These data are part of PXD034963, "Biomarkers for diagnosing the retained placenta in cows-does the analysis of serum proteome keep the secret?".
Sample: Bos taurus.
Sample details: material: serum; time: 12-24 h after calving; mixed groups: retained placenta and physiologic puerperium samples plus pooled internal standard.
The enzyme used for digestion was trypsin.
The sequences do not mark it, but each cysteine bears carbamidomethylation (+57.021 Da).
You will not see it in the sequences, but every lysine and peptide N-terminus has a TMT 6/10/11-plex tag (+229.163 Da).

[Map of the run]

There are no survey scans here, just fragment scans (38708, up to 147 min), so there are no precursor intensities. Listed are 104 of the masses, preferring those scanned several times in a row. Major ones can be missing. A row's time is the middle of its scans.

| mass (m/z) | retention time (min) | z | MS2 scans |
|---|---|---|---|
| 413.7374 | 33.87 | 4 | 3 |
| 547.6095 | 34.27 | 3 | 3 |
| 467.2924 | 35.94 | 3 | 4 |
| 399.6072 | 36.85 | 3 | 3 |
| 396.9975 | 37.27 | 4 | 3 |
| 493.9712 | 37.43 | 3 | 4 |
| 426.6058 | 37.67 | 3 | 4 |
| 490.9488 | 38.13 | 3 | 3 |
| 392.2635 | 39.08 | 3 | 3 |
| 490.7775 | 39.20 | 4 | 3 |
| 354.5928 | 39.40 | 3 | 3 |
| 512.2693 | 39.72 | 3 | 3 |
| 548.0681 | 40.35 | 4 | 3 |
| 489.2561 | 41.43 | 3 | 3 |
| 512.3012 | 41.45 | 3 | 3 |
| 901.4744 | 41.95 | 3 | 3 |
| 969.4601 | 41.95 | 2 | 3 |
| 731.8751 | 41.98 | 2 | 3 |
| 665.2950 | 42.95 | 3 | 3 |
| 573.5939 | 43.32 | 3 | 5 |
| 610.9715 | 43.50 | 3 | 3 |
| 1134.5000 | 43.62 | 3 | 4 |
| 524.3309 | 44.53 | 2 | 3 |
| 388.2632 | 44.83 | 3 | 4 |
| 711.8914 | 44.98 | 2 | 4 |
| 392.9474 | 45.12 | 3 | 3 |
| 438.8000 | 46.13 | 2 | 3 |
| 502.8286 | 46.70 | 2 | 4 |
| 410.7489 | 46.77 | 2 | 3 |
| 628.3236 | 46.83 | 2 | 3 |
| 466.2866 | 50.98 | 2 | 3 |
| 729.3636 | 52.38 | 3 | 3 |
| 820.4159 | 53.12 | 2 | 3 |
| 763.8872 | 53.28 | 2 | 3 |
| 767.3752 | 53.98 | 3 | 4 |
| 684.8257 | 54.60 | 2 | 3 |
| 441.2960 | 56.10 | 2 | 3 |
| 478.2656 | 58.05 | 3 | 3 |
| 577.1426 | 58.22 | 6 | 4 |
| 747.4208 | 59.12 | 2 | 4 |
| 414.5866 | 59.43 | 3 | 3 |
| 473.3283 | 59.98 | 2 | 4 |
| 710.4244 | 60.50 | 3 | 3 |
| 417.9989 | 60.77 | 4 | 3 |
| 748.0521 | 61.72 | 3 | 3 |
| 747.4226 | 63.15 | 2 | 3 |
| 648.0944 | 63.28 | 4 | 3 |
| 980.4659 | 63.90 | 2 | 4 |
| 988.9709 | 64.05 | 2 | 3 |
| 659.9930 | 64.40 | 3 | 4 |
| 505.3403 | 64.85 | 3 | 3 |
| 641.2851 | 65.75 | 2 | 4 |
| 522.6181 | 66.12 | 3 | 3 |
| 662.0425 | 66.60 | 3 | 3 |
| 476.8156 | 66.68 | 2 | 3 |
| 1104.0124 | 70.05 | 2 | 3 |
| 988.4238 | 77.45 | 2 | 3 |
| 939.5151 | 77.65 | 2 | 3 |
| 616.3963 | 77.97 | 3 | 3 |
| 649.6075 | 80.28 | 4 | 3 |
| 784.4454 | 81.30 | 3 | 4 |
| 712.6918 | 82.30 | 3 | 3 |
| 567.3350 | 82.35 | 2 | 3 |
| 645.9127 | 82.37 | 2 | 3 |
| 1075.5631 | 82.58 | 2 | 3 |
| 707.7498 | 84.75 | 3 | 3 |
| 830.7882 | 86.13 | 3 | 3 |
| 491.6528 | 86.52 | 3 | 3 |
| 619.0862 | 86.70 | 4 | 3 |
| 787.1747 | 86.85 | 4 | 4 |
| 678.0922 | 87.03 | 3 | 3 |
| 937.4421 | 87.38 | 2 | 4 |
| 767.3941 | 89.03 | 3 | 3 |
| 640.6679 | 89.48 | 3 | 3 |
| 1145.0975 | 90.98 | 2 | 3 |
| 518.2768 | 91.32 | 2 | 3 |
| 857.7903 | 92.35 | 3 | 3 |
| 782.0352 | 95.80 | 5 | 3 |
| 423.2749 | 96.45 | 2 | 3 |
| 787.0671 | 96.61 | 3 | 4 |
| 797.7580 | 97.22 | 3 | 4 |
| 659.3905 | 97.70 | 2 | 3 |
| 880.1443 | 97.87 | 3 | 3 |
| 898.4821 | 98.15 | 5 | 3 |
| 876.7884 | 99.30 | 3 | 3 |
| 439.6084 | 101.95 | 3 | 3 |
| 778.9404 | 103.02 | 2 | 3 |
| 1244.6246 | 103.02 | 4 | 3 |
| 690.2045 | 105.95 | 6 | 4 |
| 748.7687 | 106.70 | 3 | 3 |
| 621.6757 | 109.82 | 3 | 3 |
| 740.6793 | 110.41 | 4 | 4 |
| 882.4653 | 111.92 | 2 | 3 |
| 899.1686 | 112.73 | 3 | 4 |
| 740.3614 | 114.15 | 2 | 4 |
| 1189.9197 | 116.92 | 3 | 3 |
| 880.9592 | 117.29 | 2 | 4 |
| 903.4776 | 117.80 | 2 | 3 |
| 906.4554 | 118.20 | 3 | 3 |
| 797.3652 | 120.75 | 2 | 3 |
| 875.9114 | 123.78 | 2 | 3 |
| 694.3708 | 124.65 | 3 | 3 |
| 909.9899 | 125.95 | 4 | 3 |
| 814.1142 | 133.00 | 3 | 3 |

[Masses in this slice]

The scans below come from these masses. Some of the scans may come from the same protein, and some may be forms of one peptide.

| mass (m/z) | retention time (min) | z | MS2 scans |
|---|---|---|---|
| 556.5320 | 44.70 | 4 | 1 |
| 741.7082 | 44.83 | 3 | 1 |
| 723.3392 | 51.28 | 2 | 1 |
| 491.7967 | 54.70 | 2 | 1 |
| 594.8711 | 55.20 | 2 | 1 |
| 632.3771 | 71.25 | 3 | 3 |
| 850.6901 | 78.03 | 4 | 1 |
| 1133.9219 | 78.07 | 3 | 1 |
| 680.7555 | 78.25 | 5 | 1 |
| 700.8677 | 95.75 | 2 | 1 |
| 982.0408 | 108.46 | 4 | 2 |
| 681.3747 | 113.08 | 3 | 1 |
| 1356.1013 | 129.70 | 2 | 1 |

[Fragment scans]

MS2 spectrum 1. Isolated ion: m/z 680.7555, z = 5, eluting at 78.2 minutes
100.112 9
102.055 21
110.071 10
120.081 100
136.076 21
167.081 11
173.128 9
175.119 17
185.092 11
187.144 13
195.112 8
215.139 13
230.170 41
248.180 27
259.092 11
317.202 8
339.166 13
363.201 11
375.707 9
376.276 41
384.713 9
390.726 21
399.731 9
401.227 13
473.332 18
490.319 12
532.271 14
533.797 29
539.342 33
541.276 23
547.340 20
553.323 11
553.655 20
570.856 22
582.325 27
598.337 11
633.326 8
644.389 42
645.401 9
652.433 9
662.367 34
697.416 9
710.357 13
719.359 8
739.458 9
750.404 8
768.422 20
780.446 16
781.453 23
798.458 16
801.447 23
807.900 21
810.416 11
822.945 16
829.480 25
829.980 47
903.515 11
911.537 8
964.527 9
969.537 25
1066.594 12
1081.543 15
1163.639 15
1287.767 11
Assignments:
mz,ion
230.170,cleaved tag
533.797,y10^2
582.325,y11^2
969.537,y9
541.276,b9^2
801.447,y7
102.055,E immonium
768.422,b6
175.119,y1
1163.639,y11
1081.543,b9
532.271,b9-H2O^2
710.357,b13-H2O^2
401.227,y7^2
1066.594,y10
363.201,PPPA internal
810.416,b15-H2O^2
110.071,H immonium
384.713,b6^2
375.707,b6-H2O^2
195.112,y3^2
750.404,b6-H2O
719.359,b13^2
633.326,b11^2
Peptide: THAAGTPSEPSATVTIEELDPPPAPTLTVDR - good
Protein: Alpha-1B-glycoprotein (A1BG, Q2KJF1)

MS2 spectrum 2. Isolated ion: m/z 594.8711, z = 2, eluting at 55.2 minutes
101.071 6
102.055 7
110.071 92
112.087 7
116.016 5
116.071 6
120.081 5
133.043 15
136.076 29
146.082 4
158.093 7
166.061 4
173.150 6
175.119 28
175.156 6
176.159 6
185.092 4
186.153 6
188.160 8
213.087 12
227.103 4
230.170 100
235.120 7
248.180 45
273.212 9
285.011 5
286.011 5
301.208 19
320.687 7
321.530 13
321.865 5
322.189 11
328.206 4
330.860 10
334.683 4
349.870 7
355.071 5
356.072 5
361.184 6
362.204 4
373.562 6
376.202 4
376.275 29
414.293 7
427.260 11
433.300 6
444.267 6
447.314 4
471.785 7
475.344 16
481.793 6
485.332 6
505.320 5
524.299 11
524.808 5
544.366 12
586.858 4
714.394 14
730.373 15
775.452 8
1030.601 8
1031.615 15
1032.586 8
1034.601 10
Assignments:
mz,ion
230.170,cleaved tag
376.275,y1
301.208,b1
475.344,y2
714.394,b5
273.212,a1
775.452,y5
414.293,b2
485.332,b3
Peptide: ALANDVK - good
Protein: Sulfhydryl oxidase (QSOX1, F1MM32)

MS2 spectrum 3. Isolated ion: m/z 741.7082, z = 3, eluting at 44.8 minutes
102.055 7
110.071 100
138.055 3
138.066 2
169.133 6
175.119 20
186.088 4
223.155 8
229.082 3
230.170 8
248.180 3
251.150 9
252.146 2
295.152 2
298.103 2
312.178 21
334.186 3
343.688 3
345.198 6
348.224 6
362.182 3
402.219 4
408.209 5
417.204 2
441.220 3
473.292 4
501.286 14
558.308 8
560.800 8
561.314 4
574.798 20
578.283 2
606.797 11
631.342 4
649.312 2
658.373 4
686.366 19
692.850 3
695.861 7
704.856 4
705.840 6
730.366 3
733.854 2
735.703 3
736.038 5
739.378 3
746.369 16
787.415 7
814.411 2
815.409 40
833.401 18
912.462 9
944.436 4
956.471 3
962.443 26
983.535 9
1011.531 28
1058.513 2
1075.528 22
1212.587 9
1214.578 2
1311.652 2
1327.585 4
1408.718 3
Assignments:
mz,ion
110.071,H immonium
815.409,b6
1011.531,b8
962.443,y8
1075.528,y9
312.178,y2
175.119,y1
574.798,b9^2
686.366,b5
833.401,y7
746.369,y6
501.286,b3
606.797,y10^2
983.535,a8
251.150,HL internal
912.462,b7
1212.587,y10
223.155,HL-CO internal
558.308,b4
230.170,cleaved tag
102.055,E immonium
695.861,b11^2
787.415,a6
345.198,b1
736.038,parent-NH3^3
473.292,a3
631.342,b10^2
402.219,b2
658.373,a5
186.088,GQ internal
704.856,y12^2
944.436,y8-H2O
956.471,b16^2
334.186,PVH internal
739.378,b12^2
735.703,parent-H2O^3
441.220,y3
1408.718,y12
730.366,b12-H2O^2
578.283,y4
1311.652,y11
814.411,b14-H2O^2
649.312,y5
295.152,y2-NH3
417.204,y7^2
Peptide: DGVGQEPVHLESPAHEHR - firm
Protein: Alpha-1B-glycoprotein (A1BG, Q2KJF1)

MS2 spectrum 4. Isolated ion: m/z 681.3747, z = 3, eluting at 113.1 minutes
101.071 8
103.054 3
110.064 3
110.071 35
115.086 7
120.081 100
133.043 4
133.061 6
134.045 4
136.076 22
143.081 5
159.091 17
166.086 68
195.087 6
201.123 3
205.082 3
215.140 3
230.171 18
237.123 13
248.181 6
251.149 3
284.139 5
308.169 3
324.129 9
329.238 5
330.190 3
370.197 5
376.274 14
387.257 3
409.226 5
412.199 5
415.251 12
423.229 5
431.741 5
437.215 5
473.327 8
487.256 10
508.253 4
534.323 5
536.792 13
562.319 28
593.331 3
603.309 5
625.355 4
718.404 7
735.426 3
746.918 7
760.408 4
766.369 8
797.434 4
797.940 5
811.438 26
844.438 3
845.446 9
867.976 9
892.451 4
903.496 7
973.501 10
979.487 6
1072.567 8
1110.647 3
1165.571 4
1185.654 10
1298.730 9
Assignments:
mz,ion
120.081,F immonium
166.086,y1
110.071,H immonium
562.319,b3
811.438,b12^2
230.171,cleaved tag
159.091,W immonium
237.123,y2
415.251,b2
1185.654,b8
973.501,b6
845.446,b5
867.976,b13^2
324.129,HGE internal
1298.730,b9
1072.567,b7
101.071,Q immonium
115.086,AA-CO internal
718.404,b10^2
903.496,b14^2
746.918,b11^2
195.087,HG internal
412.199,PWQ internal
284.139,PW internal
437.215,LHGE internal
534.323,a3
143.081,AA internal
387.257,a2
308.169,LHG internal
251.149,LH internal
Peptide: GQFPWQVLLHGEIAAF - firm
Protein: Coagulation factor IX (F9, P00741)

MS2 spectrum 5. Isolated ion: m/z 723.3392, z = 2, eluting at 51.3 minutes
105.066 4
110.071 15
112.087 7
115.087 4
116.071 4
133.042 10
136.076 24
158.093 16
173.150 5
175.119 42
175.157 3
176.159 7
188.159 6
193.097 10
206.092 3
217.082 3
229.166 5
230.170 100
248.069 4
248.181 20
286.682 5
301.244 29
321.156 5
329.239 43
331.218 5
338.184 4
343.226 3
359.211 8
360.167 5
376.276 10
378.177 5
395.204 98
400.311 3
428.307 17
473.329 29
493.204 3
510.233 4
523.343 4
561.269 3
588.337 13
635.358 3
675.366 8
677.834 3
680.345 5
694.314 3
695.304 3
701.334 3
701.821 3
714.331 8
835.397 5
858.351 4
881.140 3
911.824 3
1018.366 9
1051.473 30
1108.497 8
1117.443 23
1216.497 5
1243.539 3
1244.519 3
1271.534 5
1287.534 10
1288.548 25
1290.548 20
Assignments:
mz,ion
230.170,cleaved tag
395.204,y3
329.239,b1
175.119,y1
1051.473,b7
301.244,a1
136.076,Y immonium
1117.443,y9
428.307,b2
158.093,y1-NH3
588.337,b3
133.042,C(cam) immonium
1018.366,y8
675.366,b4
714.331,parent-H2O^2
1108.497,b8
112.087,R-NH3 immonium
321.156,y2-NH3
378.177,y3-NH3
835.397,b5
858.351,y7
338.184,y2
510.233,y4
248.069,CS internal
493.204,y4-NH3
217.082,TD internal
400.311,a2
Peptide: VVCSCTDGYR - firm
Protein: Coagulation factor IX (F9, P00741)

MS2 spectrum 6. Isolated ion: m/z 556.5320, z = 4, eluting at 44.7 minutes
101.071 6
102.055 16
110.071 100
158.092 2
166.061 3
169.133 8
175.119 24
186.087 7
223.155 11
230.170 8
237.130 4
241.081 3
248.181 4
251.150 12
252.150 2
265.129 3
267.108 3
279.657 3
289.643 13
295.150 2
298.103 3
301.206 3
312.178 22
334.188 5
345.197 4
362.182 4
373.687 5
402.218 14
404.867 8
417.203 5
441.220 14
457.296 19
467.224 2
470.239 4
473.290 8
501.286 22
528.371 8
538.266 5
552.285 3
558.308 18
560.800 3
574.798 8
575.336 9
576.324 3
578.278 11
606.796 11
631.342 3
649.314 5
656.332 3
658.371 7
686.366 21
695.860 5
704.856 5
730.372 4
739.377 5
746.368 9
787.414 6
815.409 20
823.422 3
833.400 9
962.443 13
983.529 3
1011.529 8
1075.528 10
The same neutral mass as scan 3, in a different charge state and at about the same time. Recurring here: that scan's y5, y6, y7, y7^2, y8, y9, y10^2 and y12^2.
Assignments:
mz,ion
110.071,H immonium
175.119,y1
312.178,y2
501.286,b3
686.366,b5
815.409,b6
558.308,b4
102.055,E immonium
402.218,b2
441.220,y3
289.643,y4^2
962.443,y8
251.150,HL internal
578.278,y4
606.796,y10^2
223.155,HL-CO internal
1075.528,y9
746.368,y6
833.400,y7
574.798,b9^2
1011.529,b8
473.290,a3
230.170,cleaved tag
404.867,y10^3
658.371,a5
186.087,GQ internal
787.414,a6
101.071,Q immonium
649.314,y5
739.377,b12^2
373.687,y6^2
704.856,y12^2
695.860,b11^2
334.188,PVH internal
417.203,y7^2
538.266,y9^2
730.372,b12-H2O^2
345.197,b1
470.239,y12^3
267.108,HE internal
656.332,y11^2
983.529,a8
631.342,b10^2
823.422,b14^2
467.224,HLES internal
295.150,y2-NH3
158.092,y1-NH3
Peptide: DGVGQEPVHLESPAHEHR - firm
Protein: Alpha-1B-glycoprotein (A1BG, Q2KJF1)

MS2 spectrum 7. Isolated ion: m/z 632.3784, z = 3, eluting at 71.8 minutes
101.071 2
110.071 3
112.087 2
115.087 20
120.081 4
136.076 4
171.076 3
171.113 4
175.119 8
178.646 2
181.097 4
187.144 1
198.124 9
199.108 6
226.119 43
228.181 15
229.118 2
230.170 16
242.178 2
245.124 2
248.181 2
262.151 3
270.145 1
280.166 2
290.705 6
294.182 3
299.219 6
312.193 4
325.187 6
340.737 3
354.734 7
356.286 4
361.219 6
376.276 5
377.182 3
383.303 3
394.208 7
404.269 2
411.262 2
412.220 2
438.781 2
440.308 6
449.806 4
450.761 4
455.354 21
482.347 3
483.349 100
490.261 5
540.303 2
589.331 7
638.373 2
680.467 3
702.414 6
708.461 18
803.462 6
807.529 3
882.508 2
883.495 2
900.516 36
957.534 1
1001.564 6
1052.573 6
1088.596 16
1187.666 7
Assignments: -
Peptide: no confident match

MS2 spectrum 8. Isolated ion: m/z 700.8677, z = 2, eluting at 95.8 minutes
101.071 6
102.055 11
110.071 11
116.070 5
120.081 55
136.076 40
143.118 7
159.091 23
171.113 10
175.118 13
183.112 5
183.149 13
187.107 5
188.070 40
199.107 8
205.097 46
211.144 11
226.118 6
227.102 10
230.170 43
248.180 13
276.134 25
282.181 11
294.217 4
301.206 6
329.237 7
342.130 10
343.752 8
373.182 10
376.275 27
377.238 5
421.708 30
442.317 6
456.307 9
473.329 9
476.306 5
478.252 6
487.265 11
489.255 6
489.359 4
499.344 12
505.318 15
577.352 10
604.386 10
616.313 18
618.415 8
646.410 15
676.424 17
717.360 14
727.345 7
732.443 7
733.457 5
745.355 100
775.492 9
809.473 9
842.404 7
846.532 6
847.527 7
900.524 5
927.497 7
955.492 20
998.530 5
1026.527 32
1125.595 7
Assignments:
mz,ion
745.355,b5
205.097,y1
230.170,cleaved tag
1026.527,b8
276.134,y2
159.091,W immonium
955.492,b7
616.313,b4
717.360,a5
102.055,E immonium
282.181,PLA internal
487.265,b3
842.404,b6
1125.595,b9
927.497,a7
727.345,b5-H2O
301.206,b1
998.530,a8
Peptide: AGEEEPLAVAW - firm
Protein: Alpha-1B-glycoprotein (A1BG, Q2KJF1)

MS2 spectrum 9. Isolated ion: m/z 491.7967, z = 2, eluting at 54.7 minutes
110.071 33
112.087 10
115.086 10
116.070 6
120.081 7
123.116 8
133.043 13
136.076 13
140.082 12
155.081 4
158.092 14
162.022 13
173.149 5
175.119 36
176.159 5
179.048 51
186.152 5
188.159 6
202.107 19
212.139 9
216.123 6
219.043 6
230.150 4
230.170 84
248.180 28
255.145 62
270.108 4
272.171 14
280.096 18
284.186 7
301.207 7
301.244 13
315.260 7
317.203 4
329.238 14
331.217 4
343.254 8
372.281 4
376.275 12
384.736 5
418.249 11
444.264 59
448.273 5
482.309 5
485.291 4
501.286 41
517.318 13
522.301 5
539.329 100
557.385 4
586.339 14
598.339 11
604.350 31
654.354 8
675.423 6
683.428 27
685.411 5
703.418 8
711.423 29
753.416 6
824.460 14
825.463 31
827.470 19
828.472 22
Assignments:
mz,ion
539.329,y5
230.170,cleaved tag
255.145,y2-NH3
444.264,b2
501.286,b3
175.119,y1
711.423,b5
683.428,a5
272.171,y2
329.238,b1
158.092,y1-NH3
301.244,a1
598.339,b4
112.087,R-NH3 immonium
654.354,y6
482.309,y4
522.301,y5-NH3
270.108,DGP internal
Peptide: VDGPLPR - firm
Protein: Alpha-1B-glycoprotein (A1BG, Q2KJF1) (or a close relative)

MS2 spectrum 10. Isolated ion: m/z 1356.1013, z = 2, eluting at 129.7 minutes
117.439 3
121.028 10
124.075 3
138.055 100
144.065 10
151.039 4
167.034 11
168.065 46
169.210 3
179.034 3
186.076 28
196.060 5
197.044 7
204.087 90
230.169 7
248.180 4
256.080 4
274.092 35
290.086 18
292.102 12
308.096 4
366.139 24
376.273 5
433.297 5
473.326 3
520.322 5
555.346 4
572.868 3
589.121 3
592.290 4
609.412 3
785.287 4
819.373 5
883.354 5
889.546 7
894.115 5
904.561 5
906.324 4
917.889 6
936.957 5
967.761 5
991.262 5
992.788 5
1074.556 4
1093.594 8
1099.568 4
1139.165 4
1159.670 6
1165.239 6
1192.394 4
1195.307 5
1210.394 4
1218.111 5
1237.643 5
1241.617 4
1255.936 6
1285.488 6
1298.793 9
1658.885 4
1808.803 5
Assignments: -
Peptide: unknown

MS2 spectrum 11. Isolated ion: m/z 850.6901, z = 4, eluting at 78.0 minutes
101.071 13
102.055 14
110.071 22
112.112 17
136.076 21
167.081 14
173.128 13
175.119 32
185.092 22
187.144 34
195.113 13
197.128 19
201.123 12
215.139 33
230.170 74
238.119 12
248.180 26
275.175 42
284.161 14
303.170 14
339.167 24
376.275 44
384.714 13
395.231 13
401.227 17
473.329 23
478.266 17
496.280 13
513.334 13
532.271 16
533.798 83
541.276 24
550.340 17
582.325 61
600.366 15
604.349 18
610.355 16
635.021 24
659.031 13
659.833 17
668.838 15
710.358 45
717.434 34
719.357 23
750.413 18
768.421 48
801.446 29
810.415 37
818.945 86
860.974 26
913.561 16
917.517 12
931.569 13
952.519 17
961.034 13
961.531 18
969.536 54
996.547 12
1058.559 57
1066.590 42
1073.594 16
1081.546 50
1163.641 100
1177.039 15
The same neutral mass as scan 1, at another charge and at about the same time. The peaks in common include that scan's y3^2, y7, y7^2, y9, y10, y10^2, y11 and y11^2.
Assignments:
mz,ion
1163.641,y11
533.798,y10^2
230.170,cleaved tag
582.325,y11^2
969.536,y9
1081.546,b9
768.421,b6
710.358,b13-H2O^2
1066.590,y10
810.415,b15-H2O^2
187.144,TI-CO internal
215.139,TI internal
175.119,y1
801.446,y7
541.276,b9^2
719.357,b13^2
185.092,PS internal
110.071,H immonium
197.128,TI-H2O internal
750.413,b6-H2O
659.833,b12-H2O^2
401.227,y7^2
532.271,b9-H2O^2
610.355,b4
668.838,b12^2
102.055,E immonium
167.081,PS-H2O internal
173.128,TV-CO internal
195.113,y3^2
384.714,b6^2
201.123,TV internal
Peptide: THAAGTPSEPSATVTIEELDPPPAPTLTVDR - good
Protein: Alpha-1B-glycoprotein (A1BG, Q2KJF1)

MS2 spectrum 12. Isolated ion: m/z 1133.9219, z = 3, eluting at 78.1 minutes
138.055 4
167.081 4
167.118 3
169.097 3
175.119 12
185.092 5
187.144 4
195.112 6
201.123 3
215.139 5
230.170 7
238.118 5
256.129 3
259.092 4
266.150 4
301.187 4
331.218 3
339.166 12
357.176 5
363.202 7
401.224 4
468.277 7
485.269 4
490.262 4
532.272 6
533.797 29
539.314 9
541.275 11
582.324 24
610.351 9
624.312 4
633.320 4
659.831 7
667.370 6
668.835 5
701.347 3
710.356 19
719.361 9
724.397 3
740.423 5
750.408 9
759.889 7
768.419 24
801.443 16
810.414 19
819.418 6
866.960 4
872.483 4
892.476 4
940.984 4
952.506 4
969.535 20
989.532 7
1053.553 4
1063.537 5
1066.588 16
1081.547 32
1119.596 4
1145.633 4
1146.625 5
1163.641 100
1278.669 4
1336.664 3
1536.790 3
The same neutral mass as scan 1, at another charge and at about the same time. The peaks in common include that scan's y3^2, y7, y7^2, y9, y10, y10^2, y11 and y11^2.
Assignments:
mz,ion
1163.641,y11
1081.547,b9
533.797,y10^2
768.419,b6
582.324,y11^2
969.535,y9
810.414,b15-H2O^2
710.356,b13-H2O^2
1066.588,y10
801.443,y7
175.119,y1
541.275,b9^2
719.361,b13^2
539.314,b3
750.408,b6-H2O
610.351,b4
230.170,cleaved tag
363.202,PPPA internal
468.277,b2
659.831,b12-H2O^2
759.889,b14-H2O^2
195.112,y3^2
667.370,b5
532.272,b9-H2O^2
819.418,b15^2
668.835,b12^2
238.118,GTP-H2O internal
1063.537,b9-H2O
1146.625,y11-NH3
740.423,a6
185.092,PS internal
357.176,PSAT internal
215.139,TI internal
1053.553,a9
266.150,PPA internal
633.320,b11^2
187.144,TI-CO internal
1278.669,y12
1145.633,y11-H2O
624.312,b11-H2O^2
952.506,b8
490.262,y4
485.269,y9^2
401.224,y7^2
872.483,y8
259.092,EE internal
167.081,PS-H2O internal
866.960,b16-H2O^2
256.129,GTP internal
1536.790,b14
169.097,PA internal
1336.664,b12
331.218,b1
201.123,TV internal
Peptide: THAAGTPSEPSATVTIEELDPPPAPTLTVDR - firm
Protein: Alpha-1B-glycoprotein (A1BG, Q2KJF1)

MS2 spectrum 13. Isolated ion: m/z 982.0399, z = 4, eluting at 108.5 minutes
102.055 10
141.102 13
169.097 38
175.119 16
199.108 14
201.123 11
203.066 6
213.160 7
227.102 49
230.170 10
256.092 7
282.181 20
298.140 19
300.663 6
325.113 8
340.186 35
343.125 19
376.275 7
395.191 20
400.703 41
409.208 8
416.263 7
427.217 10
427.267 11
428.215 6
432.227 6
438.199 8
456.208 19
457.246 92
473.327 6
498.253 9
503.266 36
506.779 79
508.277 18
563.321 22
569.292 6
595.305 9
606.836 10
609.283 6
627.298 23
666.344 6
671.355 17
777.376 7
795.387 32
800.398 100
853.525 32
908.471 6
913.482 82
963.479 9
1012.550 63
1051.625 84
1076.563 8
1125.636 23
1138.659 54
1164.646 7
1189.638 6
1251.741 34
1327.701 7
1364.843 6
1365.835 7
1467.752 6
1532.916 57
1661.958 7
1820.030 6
Assignments:
mz,ion
800.398,b6
1051.625,y10
913.482,b7
1012.550,b8
1532.916,y15
1138.659,y11
227.102,PE internal
169.097,AP internal
503.266,b3
340.186,PEL internal
1251.741,y12
853.525,y8
627.298,PELSAE internal
1125.636,b9
282.181,LPA internal
395.191,PAPE internal
298.140,PAE internal
508.277,PAPEL internal
671.355,b5
175.119,y1
199.108,PT internal
141.102,AP-CO internal
201.123,LS internal
427.267,y8^2
427.217,PELS internal
102.055,E immonium
230.170,cleaved tag
595.305,PAPELS internal
498.253,PELSA internal
1661.958,y16
213.160,LV internal
416.263,y3
1327.701,b11
203.066,SD internal
1820.030,y18
1467.752,b13-H2O
432.227,b2
Peptide: DSAPAELVLSDGTLPAPELSAEPAILSPTPGALVQLR - firm
Protein: Alpha-1B-glycoprotein (A1BG, Q2KJF1)

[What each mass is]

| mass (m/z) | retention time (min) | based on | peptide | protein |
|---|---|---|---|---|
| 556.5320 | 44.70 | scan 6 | DGVGQEPVHLESPAHEHR | A1BG |
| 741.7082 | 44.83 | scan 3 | DGVGQEPVHLESPAHEHR | A1BG |
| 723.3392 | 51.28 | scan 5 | VVCSCTDGYR | F9 |
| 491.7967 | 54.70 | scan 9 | VDGPLPR | A1BG (or a close relative) |
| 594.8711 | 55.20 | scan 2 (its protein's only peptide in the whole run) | ALANDVK | QSOX1 (rests on one peptide) |
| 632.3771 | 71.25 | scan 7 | unknown | - |
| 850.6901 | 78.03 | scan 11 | THAAGTPSEPSATVTIEELDPPPAPTLTVDR | A1BG |
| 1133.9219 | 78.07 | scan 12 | THAAGTPSEPSATVTIEELDPPPAPTLTVDR | A1BG |
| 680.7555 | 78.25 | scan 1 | THAAGTPSEPSATVTIEELDPPPAPTLTVDR | A1BG |
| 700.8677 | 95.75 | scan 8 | AGEEEPLAVAW | A1BG |
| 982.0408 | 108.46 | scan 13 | DSAPAELVLSDGTLPAPELSAEPAILSPTPGALVQLR | A1BG |
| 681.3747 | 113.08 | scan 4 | GQFPWQVLLHGEIAAF | F9 |
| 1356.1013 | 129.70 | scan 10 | unknown | - |

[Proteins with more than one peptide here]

- Scans 1, 3, 6, 8, 9, 11, 12 and 13: 5 peptides of Alpha-1B-glycoprotein (A1BG, Q2KJF1). These scans cover residues 63-80, 189-219, 296-332, 404-410 and 445-455 of its 503 residues. 1 of the peptides could also come from a close relative.
- Scans 4 and 5: 2 peptides of Coagulation factor IX (F9, P00741). These scans cover residues 153-162 and 237-252 of its 462 residues.